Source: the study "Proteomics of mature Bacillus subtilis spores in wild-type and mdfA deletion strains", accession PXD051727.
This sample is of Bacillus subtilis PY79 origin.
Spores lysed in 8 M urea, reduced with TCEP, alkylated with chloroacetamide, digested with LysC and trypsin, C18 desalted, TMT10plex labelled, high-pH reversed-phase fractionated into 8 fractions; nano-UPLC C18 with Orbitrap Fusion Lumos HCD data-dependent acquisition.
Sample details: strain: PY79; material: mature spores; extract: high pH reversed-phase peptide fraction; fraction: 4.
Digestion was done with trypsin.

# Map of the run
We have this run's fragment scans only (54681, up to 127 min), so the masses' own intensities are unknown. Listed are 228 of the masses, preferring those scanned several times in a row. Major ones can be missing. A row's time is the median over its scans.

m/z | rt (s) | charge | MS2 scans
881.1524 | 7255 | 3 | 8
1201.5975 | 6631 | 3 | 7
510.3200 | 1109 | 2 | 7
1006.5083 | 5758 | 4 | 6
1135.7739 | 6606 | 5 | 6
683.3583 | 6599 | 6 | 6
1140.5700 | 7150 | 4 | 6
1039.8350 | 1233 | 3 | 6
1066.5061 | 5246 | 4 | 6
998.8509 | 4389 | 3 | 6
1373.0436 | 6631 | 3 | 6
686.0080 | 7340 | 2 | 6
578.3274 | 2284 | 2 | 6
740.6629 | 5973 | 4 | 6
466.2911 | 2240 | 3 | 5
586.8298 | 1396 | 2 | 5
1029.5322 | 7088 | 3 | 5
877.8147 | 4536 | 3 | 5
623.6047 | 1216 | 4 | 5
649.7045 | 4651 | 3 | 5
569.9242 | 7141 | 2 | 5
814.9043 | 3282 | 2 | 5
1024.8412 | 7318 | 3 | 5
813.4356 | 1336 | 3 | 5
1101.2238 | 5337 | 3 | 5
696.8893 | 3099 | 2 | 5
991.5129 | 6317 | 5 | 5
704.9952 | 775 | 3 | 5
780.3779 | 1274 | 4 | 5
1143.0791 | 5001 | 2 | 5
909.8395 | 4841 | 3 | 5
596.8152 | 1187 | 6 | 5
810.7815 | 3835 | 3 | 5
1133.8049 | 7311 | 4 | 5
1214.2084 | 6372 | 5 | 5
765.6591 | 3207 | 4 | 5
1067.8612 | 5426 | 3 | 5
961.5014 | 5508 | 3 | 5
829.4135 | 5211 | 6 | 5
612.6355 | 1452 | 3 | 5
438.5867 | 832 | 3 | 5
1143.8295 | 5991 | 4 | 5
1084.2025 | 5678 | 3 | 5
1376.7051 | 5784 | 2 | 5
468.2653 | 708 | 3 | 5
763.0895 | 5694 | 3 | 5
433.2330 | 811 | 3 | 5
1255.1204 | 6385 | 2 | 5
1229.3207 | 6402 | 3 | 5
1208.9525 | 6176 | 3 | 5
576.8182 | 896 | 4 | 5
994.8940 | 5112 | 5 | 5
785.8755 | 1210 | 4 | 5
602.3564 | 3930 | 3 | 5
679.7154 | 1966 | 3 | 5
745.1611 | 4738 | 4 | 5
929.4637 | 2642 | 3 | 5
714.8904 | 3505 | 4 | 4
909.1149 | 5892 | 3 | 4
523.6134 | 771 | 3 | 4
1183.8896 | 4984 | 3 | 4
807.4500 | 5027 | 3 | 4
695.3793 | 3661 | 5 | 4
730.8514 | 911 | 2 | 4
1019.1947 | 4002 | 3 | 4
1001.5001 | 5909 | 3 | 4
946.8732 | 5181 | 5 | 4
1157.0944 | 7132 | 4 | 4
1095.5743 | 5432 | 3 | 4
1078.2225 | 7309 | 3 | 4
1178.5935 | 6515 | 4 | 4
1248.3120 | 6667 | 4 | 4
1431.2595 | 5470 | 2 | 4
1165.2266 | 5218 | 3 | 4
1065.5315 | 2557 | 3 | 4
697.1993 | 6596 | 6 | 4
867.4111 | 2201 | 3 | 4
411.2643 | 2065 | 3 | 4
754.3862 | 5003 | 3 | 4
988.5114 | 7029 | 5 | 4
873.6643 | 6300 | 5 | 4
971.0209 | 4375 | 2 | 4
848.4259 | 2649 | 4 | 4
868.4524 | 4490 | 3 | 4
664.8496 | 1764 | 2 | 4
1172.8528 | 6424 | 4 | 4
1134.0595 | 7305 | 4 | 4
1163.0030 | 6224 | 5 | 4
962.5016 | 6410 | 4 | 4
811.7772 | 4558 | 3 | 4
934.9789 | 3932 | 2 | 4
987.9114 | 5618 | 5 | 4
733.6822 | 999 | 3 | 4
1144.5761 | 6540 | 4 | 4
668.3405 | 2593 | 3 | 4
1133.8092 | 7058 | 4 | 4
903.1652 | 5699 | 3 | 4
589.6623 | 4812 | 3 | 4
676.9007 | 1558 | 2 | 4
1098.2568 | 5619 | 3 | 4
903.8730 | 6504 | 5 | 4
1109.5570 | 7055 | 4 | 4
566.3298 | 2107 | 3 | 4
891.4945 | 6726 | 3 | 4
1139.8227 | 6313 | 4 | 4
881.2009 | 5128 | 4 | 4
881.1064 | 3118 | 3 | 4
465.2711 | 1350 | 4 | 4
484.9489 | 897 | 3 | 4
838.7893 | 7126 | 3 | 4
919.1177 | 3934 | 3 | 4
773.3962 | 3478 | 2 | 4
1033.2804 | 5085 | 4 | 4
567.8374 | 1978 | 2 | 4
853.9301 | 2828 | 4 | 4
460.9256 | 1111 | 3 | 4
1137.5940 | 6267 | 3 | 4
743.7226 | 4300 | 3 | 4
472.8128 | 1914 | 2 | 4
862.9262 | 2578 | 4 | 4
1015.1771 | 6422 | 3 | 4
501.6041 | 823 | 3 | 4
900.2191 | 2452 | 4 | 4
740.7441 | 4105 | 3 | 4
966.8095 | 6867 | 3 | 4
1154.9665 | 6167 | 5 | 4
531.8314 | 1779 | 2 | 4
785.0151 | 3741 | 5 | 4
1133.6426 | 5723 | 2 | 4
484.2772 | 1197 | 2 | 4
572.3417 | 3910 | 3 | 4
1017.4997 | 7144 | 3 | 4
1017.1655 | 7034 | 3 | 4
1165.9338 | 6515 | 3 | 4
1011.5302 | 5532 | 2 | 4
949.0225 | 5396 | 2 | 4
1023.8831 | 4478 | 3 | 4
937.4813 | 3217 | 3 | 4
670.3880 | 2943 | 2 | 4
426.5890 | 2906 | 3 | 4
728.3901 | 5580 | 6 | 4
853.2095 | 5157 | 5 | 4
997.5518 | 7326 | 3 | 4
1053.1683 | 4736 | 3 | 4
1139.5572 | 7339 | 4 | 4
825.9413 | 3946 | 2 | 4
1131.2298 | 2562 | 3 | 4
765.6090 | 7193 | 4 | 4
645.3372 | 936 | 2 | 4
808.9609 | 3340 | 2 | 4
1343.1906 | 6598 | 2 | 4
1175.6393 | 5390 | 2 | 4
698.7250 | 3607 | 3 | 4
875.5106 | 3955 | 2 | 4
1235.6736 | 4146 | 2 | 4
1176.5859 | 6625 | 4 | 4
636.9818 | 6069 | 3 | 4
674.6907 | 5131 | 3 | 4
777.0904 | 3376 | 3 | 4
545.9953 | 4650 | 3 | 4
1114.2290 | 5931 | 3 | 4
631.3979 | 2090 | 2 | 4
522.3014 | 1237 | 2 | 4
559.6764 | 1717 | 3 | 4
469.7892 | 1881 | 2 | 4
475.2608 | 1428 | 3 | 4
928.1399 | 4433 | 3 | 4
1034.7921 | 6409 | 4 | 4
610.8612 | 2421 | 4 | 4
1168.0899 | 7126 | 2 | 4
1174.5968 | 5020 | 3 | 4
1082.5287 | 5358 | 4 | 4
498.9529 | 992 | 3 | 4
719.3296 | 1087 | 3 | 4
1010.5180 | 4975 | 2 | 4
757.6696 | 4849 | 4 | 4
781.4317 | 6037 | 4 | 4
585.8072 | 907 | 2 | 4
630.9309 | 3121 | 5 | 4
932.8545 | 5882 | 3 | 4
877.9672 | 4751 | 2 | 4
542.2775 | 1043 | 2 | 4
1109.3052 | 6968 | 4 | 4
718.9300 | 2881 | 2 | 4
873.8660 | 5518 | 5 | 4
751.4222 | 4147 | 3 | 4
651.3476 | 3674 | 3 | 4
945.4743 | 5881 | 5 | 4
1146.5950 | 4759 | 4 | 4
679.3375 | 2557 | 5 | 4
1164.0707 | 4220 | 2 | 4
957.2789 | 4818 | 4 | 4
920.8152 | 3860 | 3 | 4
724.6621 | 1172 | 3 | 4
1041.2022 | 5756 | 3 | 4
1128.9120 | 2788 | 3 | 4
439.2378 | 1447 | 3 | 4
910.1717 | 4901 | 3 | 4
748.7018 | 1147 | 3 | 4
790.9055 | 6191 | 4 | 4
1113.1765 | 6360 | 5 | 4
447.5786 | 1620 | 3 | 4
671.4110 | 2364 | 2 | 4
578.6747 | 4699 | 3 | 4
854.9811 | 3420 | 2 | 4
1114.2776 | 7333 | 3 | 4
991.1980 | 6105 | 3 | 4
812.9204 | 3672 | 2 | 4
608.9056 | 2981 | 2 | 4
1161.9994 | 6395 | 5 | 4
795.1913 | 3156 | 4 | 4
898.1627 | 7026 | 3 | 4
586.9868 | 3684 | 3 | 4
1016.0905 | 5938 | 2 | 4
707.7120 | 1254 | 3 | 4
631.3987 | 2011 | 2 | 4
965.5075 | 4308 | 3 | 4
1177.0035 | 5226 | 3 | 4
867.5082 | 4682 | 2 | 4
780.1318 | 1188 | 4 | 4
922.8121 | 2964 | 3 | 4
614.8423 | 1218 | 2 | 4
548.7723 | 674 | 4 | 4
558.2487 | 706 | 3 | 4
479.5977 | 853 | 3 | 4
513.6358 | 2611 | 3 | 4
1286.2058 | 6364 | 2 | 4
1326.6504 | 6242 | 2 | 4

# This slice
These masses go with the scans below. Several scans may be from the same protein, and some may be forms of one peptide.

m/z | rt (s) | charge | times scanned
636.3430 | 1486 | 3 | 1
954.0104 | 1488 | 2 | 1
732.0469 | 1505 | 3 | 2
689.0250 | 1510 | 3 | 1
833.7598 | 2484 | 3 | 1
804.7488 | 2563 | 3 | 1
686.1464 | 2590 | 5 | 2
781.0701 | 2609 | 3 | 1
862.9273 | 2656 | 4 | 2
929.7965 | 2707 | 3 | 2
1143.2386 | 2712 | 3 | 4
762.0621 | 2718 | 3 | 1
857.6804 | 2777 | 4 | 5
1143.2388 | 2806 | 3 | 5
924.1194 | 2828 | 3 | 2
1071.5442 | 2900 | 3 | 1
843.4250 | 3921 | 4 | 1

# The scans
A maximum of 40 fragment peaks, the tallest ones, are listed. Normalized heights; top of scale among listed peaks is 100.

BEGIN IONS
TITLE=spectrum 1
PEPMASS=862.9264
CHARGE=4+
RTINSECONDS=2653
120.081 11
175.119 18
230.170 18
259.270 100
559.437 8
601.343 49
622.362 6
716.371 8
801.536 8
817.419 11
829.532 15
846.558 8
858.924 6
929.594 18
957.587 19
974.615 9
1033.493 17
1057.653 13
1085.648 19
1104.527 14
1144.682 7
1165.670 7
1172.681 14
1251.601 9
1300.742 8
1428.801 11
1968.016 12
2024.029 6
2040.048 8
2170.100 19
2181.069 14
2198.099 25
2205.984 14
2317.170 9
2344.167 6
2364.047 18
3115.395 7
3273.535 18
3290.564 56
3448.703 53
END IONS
Fragment ions: immonium F (120.08), y1+ (175.12), cleaved tag (230.17), a1+ (559.44), y5+ (601.34), b7++ (622.36), y6+ (716.37), a3+ (801.54), y7+ (817.42), b3+ (829.53), a4+ (929.59), b4+ (957.59), y9+ (1033.49), a5+ (1057.65), b5+ (1085.65), y10+ (1104.53), a6+ (1144.68), b6+ (1172.68), y11+ (1251.60), b8+ (1300.74), b9+ (1428.80), a16+ (2170.10), b16-NH3+ (2181.07), b16+ (2198.10), y20+ (2205.98), y22+ (2364.05), precursor+ (3448.70)
Best candidate: (+229.16)-K(+229.16)QNQQSAGQQGQFGTEFASETDAQQVR, carrying a sodium ion in place of a proton (+21.982 Da) at an undetermined site (prob. 0.90)
Source protein: Small, acid-soluble spore protein gamma-type (sspE, P07784)

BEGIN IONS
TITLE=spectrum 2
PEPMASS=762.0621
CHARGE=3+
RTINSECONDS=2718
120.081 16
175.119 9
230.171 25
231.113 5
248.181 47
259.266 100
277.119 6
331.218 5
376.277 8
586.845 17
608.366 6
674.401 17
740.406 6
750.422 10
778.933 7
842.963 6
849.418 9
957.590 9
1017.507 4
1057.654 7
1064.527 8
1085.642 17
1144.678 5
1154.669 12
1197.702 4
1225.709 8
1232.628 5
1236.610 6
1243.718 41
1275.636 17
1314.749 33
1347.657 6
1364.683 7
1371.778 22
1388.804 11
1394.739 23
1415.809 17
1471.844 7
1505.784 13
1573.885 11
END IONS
Fragment ions: immonium F (120.08), cleaved tag (230.17), y2-H2O+ (277.12), b6++ (586.85), b10++ (750.42), b11++ (778.93), b12++ (842.96), b4+ (957.59), a5+ (1057.65), b5+ (1085.64), b6-H2O+ (1154.67), b7-H2O+ (1225.71), b7+ (1243.72), b8+ (1314.75), b9+ (1371.78)
Best candidate: (+229.16)-K(+229.16)QNQQSAAGQGQFGTEF (prob. 0.99)
Source protein: Small, acid-soluble spore protein gamma-type (sspE, P07784) (or a close relative)

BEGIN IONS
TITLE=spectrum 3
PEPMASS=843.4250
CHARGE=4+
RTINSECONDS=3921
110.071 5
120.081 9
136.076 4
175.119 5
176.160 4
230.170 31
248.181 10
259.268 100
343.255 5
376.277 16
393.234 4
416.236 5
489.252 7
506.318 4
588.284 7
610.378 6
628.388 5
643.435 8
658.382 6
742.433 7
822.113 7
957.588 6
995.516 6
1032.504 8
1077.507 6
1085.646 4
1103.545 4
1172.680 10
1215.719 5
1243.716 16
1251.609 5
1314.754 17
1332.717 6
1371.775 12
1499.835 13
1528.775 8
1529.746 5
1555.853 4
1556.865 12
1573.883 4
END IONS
Fragment ions: immonium F (120.08), y1+ (175.12), cleaved tag (230.17), b4+ (957.59), y9+ (1032.50), b5+ (1085.65), y10+ (1103.55), b6+ (1172.68), a7+ (1215.72), b7+ (1243.72), b8+ (1314.75), b9+ (1371.78), b10+ (1499.84), b11+ (1556.87)
Best candidate: (+229.16)-K(+229.16)QNQQSAAGQGQ(+0.98)FGTEFASETNAQQVR via the M+1 peak (prob. 0.80); (+229.16)-K(+229.16)QNQQSAAGQ(+0.98)GQFGTEFASETNAQQVR via the M+1 peak (prob. 0.05)
Source protein: Small, acid-soluble spore protein gamma-type (sspE, P07784)

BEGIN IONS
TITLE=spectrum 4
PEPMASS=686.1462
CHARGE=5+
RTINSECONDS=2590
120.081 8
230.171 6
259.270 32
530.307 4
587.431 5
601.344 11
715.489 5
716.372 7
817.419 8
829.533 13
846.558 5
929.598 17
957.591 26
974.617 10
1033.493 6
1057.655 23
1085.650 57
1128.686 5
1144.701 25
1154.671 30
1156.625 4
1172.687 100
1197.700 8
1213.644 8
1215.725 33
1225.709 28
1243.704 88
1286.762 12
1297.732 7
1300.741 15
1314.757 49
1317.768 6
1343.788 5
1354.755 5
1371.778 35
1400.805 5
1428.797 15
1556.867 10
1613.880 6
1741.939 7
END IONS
Relative to scan 1, the neutral mass is about 21.98 Da lighter. Shared peaks include scan 1's b5+, b6+, b8+, b9+, y5+, y6+, y7+ and y9+.
Fragment ions: immonium F (120.08), cleaved tag (230.17), y4+ (530.31), b1+ (587.43), y5+ (601.34), b2+ (715.49), y6+ (716.37), y7+ (817.42), b3+ (829.53), a4+ (929.60), b4+ (957.59), y9+ (1033.49), a5+ (1057.66), b5+ (1085.65), b6-H2O+ (1154.67), b6+ (1172.69), b7-H2O+ (1225.71), b8+ (1300.74), a9+ (1400.81), b9+ (1428.80), b10+ (1556.87), b11+ (1613.88), b12+ (1741.94)
Best candidate: (+229.16)-K(+229.16)QNQQSAGQQGQFGTEFASETDAQQVR (prob. 0.99)
Source protein: Small, acid-soluble spore protein gamma-type (sspE, P07784)

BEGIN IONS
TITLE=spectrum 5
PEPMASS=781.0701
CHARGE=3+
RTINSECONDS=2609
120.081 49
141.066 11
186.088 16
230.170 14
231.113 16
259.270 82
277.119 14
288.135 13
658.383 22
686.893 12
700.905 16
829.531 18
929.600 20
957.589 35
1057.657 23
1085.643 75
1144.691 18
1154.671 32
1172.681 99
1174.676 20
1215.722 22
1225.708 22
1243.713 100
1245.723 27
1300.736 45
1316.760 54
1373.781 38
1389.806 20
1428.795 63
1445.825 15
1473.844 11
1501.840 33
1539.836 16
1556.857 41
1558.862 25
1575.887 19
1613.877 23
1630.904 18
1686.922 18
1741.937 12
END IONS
Relative to scan 4, this peptide measures about 1085.51 Da lighter. Recurring here: that scan's b4+, b5+, b6+, b8+, b9+, b10+, b11+ and b12+.
Fragment ions: immonium F (120.08), int. GQ (186.09), cleaved tag (230.17), y2-H2O+ (277.12), b3+ (829.53), a4+ (929.60), b4+ (957.59), a5+ (1057.66), b5+ (1085.64), a6+ (1144.69), b6-H2O+ (1154.67), b6+ (1172.68), a7+ (1215.72), b7-H2O+ (1225.71), b7+ (1243.71), b8+ (1300.74), b9+ (1428.80), b10-NH3+ (1539.84), b10+ (1556.86), b11+ (1613.88), b12+ (1741.94)
Best candidate: (+229.16)-K(+229.16)QNQQSAGQQGQFGTEF (prob. 0.95)
Source protein: Small, acid-soluble spore protein gamma-type (sspE, P07784)

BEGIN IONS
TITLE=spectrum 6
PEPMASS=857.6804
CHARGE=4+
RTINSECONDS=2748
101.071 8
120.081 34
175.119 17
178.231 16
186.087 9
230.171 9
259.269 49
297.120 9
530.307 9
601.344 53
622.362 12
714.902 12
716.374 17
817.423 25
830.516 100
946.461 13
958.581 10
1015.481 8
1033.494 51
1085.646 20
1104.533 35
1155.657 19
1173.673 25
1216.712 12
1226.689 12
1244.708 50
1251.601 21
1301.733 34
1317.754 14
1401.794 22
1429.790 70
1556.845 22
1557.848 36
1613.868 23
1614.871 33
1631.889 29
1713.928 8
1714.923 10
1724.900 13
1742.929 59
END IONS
Against scan 4, the neutral mass is about 1.00 Da heavier. Shared peaks include that scan's y4+, y5+, y6+, y7+ and y9+. Moved by the same mass: that scan's b3+ to 830.52, b4+ to 958.58, b6+ to 1173.67, b8+ to 1301.73, b9+ to 1429.79.
Fragment ions: immonium Q (101.07), immonium F (120.08), y1+ (175.12), int. GQ (186.09), cleaved tag (230.17), y4+ (530.31), y5+ (601.34), y6+ (716.37), y7+ (817.42), b3+ (830.52), y8+ (946.46), b4+ (958.58), y9-H2O+ (1015.48), y9+ (1033.49), y10+ (1104.53), b6-H2O+ (1155.66), b6+ (1173.67), a7+ (1216.71), b7-H2O+ (1226.69), b7+ (1244.71), y11+ (1251.60), b8+ (1301.73), a9+ (1401.79), b9+ (1429.79), b10+ (1557.85), b11+ (1614.87), a12+ (1714.92), b12-H2O+ (1724.90), b12+ (1742.93)
Best candidate: (+229.16)-K(+229.16)QN(+0.98)QQSAGQQGQFGTEFASETDAQQVR (prob. 0.85); (+229.16)-K(+229.16)Q(+0.98)NQQSAGQQGQFGTEFASETDAQQVR (prob. 0.10)
Source protein: Small, acid-soluble spore protein gamma-type (sspE, P07784)

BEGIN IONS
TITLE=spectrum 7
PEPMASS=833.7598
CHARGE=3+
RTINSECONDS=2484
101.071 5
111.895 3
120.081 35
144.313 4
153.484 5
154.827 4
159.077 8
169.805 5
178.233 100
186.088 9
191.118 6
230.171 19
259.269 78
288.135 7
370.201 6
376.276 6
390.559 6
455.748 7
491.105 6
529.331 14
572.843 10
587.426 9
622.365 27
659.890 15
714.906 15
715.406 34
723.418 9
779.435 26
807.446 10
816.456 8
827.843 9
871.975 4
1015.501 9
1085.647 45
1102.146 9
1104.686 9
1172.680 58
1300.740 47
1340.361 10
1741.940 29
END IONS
Against scan 5, this peptide measures about 158.07 Da heavier. Shared peaks include scan 5's b5+, b6+, b8+ and b12+.
Fragment ions: immonium Q (101.07), immonium F (120.08), y2-H2O+ (159.08), cleaved tag (230.17), b1+ (587.43), b7++ (622.37), b9++ (714.91), b11++ (807.45), b5+ (1085.65), b6+ (1172.68), b8+ (1300.74), b12+ (1741.94)
Best candidate: (+229.16)-K(+229.16)QNQQSAGQQGQFGTEFAS (prob. 0.90)
Source protein: Small, acid-soluble spore protein gamma-type (sspE, P07784)

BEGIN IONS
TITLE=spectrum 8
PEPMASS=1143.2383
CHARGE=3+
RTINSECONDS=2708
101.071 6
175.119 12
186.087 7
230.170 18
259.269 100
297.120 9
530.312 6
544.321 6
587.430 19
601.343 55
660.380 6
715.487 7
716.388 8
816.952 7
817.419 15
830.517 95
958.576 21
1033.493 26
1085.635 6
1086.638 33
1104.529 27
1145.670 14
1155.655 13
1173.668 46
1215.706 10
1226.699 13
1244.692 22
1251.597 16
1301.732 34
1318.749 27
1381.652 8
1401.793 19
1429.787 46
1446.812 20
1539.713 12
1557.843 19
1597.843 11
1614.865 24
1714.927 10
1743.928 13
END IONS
Same neutral mass as scan 6, in a different charge state. Recurring here: scan 6's b11+, y1+, y4+, y5+, y7+, y9+, y10+ and y11+.
Fragment ions: immonium Q (101.07), y1+ (175.12), int. GQ (186.09), cleaved tag (230.17), y4+ (530.31), b1+ (587.43), y5+ (601.34), b2+ (715.49), y7+ (817.42), b3+ (830.52), b4+ (958.58), y9+ (1033.49), b5+ (1086.64), y10+ (1104.53), a6+ (1145.67), b6-H2O+ (1155.66), b6+ (1173.67), b7-H2O+ (1226.70), b7+ (1244.69), y11+ (1251.60), b8+ (1301.73), a9+ (1401.79), b9+ (1429.79), b10+ (1557.84), b11-NH3+ (1597.84), b11+ (1614.87)
Best candidate: (+229.16)-K(+229.16)QN(+0.98)QQSAGQQGQFGTEFASETDAQQVR (prob. 0.95)
Source protein: Small, acid-soluble spore protein gamma-type (sspE, P07784)

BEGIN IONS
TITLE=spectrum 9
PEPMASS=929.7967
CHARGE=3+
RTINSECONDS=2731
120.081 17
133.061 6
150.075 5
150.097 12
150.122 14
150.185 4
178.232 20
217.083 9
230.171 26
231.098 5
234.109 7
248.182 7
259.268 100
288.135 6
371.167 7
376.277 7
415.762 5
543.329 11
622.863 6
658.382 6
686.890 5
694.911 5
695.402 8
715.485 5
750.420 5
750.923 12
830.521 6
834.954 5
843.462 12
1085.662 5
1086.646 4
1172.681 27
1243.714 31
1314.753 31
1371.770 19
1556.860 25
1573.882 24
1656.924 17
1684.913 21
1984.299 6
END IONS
Relative to scan 2, the neutral mass is about 503.20 Da heavier. Recurring here: scan 2's b5+, b7+, b8+, b9+ and b10++.
Fragment ions: immonium F (120.08), y2-H2O+ (217.08), cleaved tag (230.17), int. QNQ (371.17), b5++ (543.33), b2+ (715.49), b10++ (750.42), b5+ (1085.66), b6+ (1172.68), b7+ (1243.71), b8+ (1314.75), b9+ (1371.77), b11+ (1556.86), a12+ (1656.92), b12+ (1684.91)
Best candidate: (+229.16)-K(+229.16)QNQQSAAGQGQFGTEFASETD (prob. 0.90)
Source protein: Small, acid-soluble spore protein gamma-type (sspE, P07784) (or a close relative)

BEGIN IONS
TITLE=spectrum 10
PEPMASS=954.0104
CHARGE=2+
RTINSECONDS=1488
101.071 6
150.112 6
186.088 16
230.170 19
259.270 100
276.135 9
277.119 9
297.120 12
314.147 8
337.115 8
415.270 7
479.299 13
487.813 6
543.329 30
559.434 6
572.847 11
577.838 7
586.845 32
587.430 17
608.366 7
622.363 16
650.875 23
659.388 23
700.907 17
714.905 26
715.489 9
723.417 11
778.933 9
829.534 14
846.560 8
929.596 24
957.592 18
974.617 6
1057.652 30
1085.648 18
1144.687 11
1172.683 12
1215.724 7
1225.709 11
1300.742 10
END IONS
Compared with scan 5, the neutral mass is about 434.18 Da lighter. Shared peaks include that scan's b3+, b4+, b5+, b6+ and b8+.
Fragment ions: immonium Q (101.07), cleaved tag (230.17), y2-H2O+ (276.14), y2-NH3+ (277.12), int. GQQ (314.15), a1+ (559.43), b6-H2O++ (577.84), b6++ (586.85), b1+ (587.43), b7++ (622.36), b8++ (650.88), b9++ (714.91), b2+ (715.49), b10++ (778.93), b3+ (829.53), a4+ (929.60), b4+ (957.59), a5+ (1057.65), b5+ (1085.65), a6+ (1144.69), b6+ (1172.68), b7-H2O+ (1225.71), b8+ (1300.74)
Best candidate: (+229.16)-K(+229.16)QNQQSAGQQGQF (prob. 0.99)
Source protein: Small, acid-soluble spore protein gamma-type (sspE, P07784)

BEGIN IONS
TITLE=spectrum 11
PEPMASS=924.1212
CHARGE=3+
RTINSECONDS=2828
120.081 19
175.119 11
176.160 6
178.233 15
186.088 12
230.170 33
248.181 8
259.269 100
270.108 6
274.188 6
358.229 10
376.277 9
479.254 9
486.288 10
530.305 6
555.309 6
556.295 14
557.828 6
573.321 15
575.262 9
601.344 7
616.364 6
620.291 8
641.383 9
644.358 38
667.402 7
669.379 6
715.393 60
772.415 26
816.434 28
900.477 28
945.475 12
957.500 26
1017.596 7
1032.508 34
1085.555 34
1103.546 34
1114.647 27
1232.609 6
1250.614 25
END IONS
Fragment ions: immonium F (120.08), y1+ (175.12), int. GQ (186.09), cleaved tag (230.17), y2+ (274.19), b1+ (358.23), b2+ (486.29), y4+ (530.31), b3-H2O+ (555.31), b3-NH3+ (556.30), b3+ (573.32), y5+ (601.34), a4+ (616.36), b4+ (644.36), b5+ (715.39), b6+ (772.42), b7+ (900.48), b8+ (957.50), b9+ (1085.56)
Best candidate: (+229.16)-QQSAAGQGQFGTEFASETDAQQVR (prob. 0.90)
Source protein: Small, acid-soluble spore protein gamma-type (sspE, P07784) (or a close relative)

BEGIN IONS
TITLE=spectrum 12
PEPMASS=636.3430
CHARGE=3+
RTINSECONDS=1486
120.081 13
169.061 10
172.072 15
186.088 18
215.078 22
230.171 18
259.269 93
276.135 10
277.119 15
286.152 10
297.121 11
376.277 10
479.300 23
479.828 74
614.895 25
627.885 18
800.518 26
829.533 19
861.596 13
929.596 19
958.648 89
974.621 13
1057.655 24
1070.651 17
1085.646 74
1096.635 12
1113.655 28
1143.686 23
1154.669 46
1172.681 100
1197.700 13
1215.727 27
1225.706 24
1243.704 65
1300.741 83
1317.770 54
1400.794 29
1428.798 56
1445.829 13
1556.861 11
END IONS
The same neutral mass as scan 10, at another charge and at about the same time. Shared peaks include that scan's b3+, b5+, b6+ and b8+.
Fragment ions: immonium F (120.08), int. GQ (186.09), cleaved tag (230.17), y2-H2O+ (276.14), y2-NH3+ (277.12), b4++ (479.30), b3+ (829.53), a5+ (1057.66), b5+ (1085.65), b6-H2O+ (1154.67), b6+ (1172.68), b7-H2O+ (1225.71), b8+ (1300.74), b9+ (1428.80), b10+ (1556.86)
Best candidate: (+229.16)-K(+229.16)QNQQSAGQQGQF (prob. 0.99)
Source protein: Small, acid-soluble spore protein gamma-type (sspE, P07784)

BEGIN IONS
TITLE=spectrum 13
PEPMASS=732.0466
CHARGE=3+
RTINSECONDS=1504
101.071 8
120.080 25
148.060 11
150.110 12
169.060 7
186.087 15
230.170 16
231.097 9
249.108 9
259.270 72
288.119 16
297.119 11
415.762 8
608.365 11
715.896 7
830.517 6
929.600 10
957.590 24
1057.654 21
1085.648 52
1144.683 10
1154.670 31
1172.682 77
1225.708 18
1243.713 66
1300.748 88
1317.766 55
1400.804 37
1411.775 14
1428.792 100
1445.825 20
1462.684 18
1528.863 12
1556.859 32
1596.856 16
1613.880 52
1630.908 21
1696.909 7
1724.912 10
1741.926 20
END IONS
Against scan 5, this peptide measures about 147.07 Da lighter. The peaks in common include scan 5's b5+, b6+, b7+, b8+, b9+, b10+, b11+ and b12+.
Fragment ions: immonium Q (101.07), immonium F (120.08), y1+ (148.06), int. GQ (186.09), cleaved tag (230.17), y2-H2O+ (231.10), y2+ (249.11), y3-H2O+ (288.12), a4+ (929.60), b4+ (957.59), a5+ (1057.65), b5+ (1085.65), a6+ (1144.68), b6-H2O+ (1154.67), b6+ (1172.68), b7-H2O+ (1225.71), b7+ (1243.71), b8+ (1300.75), a9+ (1400.80), b9-NH3+ (1411.78), b9+ (1428.79), a10+ (1528.86), b10+ (1556.86), b11-NH3+ (1596.86), b11+ (1613.88), b12-NH3+ (1724.91), b12+ (1741.93)
Best candidate: (+229.16)-K(+229.16)QNQQSAGQQGQFGTE (prob. 0.95)
Source protein: Small, acid-soluble spore protein gamma-type (sspE, P07784)

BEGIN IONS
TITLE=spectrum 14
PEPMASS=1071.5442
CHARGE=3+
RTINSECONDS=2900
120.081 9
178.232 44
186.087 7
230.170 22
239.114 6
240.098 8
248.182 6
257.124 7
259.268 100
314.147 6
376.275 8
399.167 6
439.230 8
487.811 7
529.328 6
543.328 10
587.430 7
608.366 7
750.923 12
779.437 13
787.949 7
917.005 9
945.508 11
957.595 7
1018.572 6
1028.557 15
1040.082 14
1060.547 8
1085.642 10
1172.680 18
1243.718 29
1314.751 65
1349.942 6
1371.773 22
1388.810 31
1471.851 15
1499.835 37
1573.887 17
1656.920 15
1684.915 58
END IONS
Compared with scan 2, this peptide measures about 928.45 Da heavier. The peaks in common include scan 2's b4+, b5+, b7+, b8+ and b9+.
Fragment ions: immonium F (120.08), cleaved tag (230.17), int. AGQ (257.12), int. QGQ (314.15), b5++ (543.33), b1+ (587.43), b4+ (957.60), b5+ (1085.64), b6+ (1172.68), b7+ (1243.72), b8+ (1314.75), b9+ (1371.77), b10+ (1499.84), a12+ (1656.92), b12+ (1684.92)
Best candidate: (+229.16)-K(+229.16)QNQQSAAGQGQFGTEFASETNAQQV (prob. 0.90)
Source protein: Small, acid-soluble spore protein gamma-type (sspE, P07784)

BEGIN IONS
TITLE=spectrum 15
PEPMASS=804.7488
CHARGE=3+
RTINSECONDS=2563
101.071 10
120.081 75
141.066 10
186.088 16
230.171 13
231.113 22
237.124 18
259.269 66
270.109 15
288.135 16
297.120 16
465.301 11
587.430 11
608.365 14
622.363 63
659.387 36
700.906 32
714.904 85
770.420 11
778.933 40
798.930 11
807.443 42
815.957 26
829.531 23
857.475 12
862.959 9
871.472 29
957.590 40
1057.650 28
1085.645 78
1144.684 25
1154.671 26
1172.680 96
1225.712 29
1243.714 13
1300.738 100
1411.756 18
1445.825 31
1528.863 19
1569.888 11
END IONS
Relative to scan 5, this peptide measures about 71.04 Da heavier. Shared peaks include scan 5's b3+, b4+, b5+, b6+, b7+ and b8+.
Fragment ions: immonium Q (101.07), immonium F (120.08), int. GQ (186.09), cleaved tag (230.17), y2+ (237.12), b1+ (587.43), b7++ (622.36), b9++ (714.90), b10-NH3++ (770.42), b10++ (778.93), b11-NH3++ (798.93), b11++ (807.44), b3+ (829.53), b12-NH3++ (862.96), b12++ (871.47), b4+ (957.59), a5+ (1057.65), b5+ (1085.65), a6+ (1144.68), b6-H2O+ (1154.67), b6+ (1172.68), b7-H2O+ (1225.71), b7+ (1243.71), b8+ (1300.74)
Best candidate: (+229.16)-K(+229.16)QNQQSAGQQGQFGTEFA (prob. 0.99)
Source protein: Small, acid-soluble spore protein gamma-type (sspE, P07784)

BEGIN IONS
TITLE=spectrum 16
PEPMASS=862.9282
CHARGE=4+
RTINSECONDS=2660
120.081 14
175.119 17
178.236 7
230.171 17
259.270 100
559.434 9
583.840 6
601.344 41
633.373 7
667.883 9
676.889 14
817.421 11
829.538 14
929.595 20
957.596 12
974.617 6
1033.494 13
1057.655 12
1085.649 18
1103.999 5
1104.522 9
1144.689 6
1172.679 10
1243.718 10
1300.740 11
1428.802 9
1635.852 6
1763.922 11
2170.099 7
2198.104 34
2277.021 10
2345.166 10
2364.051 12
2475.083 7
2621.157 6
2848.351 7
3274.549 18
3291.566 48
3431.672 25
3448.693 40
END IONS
Same neutral mass and time as scan 1, whose b8+, b9+, b16+, y5+, y7+, y9+, y10+ and y22+ are here too. So it is probably the same peptide, although on its own this scan gives no match.
Fragment ions: none made
Best candidate: unidentified

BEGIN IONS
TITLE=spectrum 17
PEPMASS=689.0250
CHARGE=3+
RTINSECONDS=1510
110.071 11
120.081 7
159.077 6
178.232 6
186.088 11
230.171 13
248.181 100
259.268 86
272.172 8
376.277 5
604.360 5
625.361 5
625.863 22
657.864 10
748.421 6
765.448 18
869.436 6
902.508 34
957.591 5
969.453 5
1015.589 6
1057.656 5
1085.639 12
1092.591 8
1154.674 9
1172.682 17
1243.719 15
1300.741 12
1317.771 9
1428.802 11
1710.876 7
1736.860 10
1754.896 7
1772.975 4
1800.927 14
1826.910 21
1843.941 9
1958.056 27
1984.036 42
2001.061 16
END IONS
Relative to scan 13, this peptide measures about 129.06 Da lighter. The peaks in common include that scan's b4+, b6+, b7+, b8+ and b9+.
Fragment ions: immonium F (120.08), y2-H2O+ (159.08), cleaved tag (230.17), b4+ (957.59), b6-H2O+ (1154.67), b6+ (1172.68), b7+ (1243.72), b8+ (1300.74), b9+ (1428.80)
Best candidate: (+229.16)-K(+229.16)QNQQSAGQQGQFGT (prob. 0.80)
Source protein: Small, acid-soluble spore protein gamma-type (sspE, P07784), if the peptide is right

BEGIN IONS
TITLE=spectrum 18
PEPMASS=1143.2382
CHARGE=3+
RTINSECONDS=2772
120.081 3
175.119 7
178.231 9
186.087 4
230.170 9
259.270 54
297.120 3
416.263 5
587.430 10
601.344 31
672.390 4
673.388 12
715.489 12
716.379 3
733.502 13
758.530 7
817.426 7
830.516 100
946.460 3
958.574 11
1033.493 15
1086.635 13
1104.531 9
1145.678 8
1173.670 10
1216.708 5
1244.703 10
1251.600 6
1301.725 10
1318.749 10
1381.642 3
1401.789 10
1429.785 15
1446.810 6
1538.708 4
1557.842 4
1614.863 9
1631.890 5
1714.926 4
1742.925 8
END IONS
Same neutral mass as scan 6, at another charge and at about the same time. Recurring here: scan 6's b12+, y1+, y5+, y7+, y8+, y9+, y10+ and y11+.
Fragment ions: immonium F (120.08), y1+ (175.12), int. GQ (186.09), cleaved tag (230.17), b1+ (587.43), y5+ (601.34), b2+ (715.49), y7+ (817.43), b3+ (830.52), y8+ (946.46), b4+ (958.57), y9+ (1033.49), b5+ (1086.64), y10+ (1104.53), a6+ (1145.68), b6+ (1173.67), a7+ (1216.71), b7+ (1244.70), y11+ (1251.60), b8+ (1301.73), a9+ (1401.79), b9+ (1429.79), y14+ (1538.71), b10+ (1557.84), b11+ (1614.86), a12+ (1714.93), b12+ (1742.93)
Best candidate: (+229.16)-K(+229.16)QN(+0.98)QQSAGQQGQFGTEFASETDAQQVR (prob. 0.95)
Source protein: Small, acid-soluble spore protein gamma-type (sspE, P07784)

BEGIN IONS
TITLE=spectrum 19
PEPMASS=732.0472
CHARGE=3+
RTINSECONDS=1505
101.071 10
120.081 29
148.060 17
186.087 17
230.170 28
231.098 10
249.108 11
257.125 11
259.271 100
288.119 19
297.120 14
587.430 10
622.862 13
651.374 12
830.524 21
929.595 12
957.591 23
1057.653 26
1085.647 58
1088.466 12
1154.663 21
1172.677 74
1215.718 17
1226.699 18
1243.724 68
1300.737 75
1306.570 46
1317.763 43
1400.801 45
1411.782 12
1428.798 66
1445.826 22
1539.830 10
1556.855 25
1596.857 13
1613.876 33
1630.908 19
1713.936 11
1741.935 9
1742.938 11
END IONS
Same precursor as scan 13 and at about the same time. Shared peaks include that scan's b7+, b8+, b9+, b10+, b11+, b12+, y1+ and y2+.
Fragment ions: immonium Q (101.07), immonium F (120.08), y1+ (148.06), int. GQ (186.09), cleaved tag (230.17), y2-H2O+ (231.10), y2+ (249.11), int. QQ (257.13), y3-H2O+ (288.12), b1+ (587.43), a4+ (929.60), b4+ (957.59), a5+ (1057.65), b5+ (1085.65), b6-H2O+ (1154.66), b6+ (1172.68), a7+ (1215.72), b7-NH3+ (1226.70), b7+ (1243.72), b8+ (1300.74), a9+ (1400.80), b9-NH3+ (1411.78), b9+ (1428.80), b10-NH3+ (1539.83), b10+ (1556.86), b11-NH3+ (1596.86), b11+ (1613.88), a12+ (1713.94), b12+ (1741.94), b12+ M+1 (1742.94)
Best candidate: (+229.16)-K(+229.16)QNQQSAGQQGQFGTE (prob. 0.99)
Source protein: Small, acid-soluble spore protein gamma-type (sspE, P07784)

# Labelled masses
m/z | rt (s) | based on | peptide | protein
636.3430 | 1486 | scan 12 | (+229.16)-K(+229.16)QNQQSAGQQGQF | sspE
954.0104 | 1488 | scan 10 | (+229.16)-K(+229.16)QNQQSAGQQGQF | sspE
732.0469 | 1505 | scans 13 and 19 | (+229.16)-K(+229.16)QNQQSAGQQGQFGTE | sspE
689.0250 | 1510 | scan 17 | (+229.16)-K(+229.16)QNQQSAGQQGQFGT (uncertain) | sspE, if the peptide is right
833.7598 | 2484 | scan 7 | (+229.16)-K(+229.16)QNQQSAGQQGQFGTEFAS | sspE
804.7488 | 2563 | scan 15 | (+229.16)-K(+229.16)QNQQSAGQQGQFGTEFA | sspE
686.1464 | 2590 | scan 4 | (+229.16)-K(+229.16)QNQQSAGQQGQFGTEFASETDAQQVR | sspE
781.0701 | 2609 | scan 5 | (+229.16)-K(+229.16)QNQQSAGQQGQFGTEF | sspE
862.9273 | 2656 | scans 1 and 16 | (+229.16)-K(+229.16)QNQQSAGQQGQFGTEFASETDAQQVR, carrying a sodium ion in place of a proton (+21.982 Da) at an undetermined site | sspE
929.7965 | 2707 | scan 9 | (+229.16)-K(+229.16)QNQQSAAGQGQFGTEFASETD | sspE (or a close relative)
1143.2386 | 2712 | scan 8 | (+229.16)-K(+229.16)QN(+0.98)QQSAGQQGQFGTEFASETDAQQVR | sspE
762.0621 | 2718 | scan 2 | (+229.16)-K(+229.16)QNQQSAAGQGQFGTEF | sspE (or a close relative)
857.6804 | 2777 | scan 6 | (+229.16)-K(+229.16)QN(+0.98)QQSAGQQGQFGTEFASETDAQQVR (site uncertain) | sspE
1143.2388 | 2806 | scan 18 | (+229.16)-K(+229.16)QN(+0.98)QQSAGQQGQFGTEFASETDAQQVR | sspE
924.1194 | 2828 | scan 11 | (+229.16)-QQSAAGQGQFGTEFASETDAQQVR | sspE (or a close relative)
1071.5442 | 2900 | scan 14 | (+229.16)-K(+229.16)QNQQSAAGQGQFGTEFASETNAQQV | sspE
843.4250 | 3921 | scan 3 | (+229.16)-K(+229.16)QNQQSAAGQGQ(+0.98)FGTEFASETNAQQVR via the M+1 peak (uncertain) | sspE

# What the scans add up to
- Scans 1, 2, 3, 4, 5, 6, 7, 8, 9, 10, 11, 12, 13, 14, 15, 18 and 19: 11 peptides of Small, acid-soluble spore protein gamma-type (sspE, P07784). These scans cover residues 17-70 of its 84 residues. 3 of the peptides could also come from a close relative. Scan 17 may belong here too.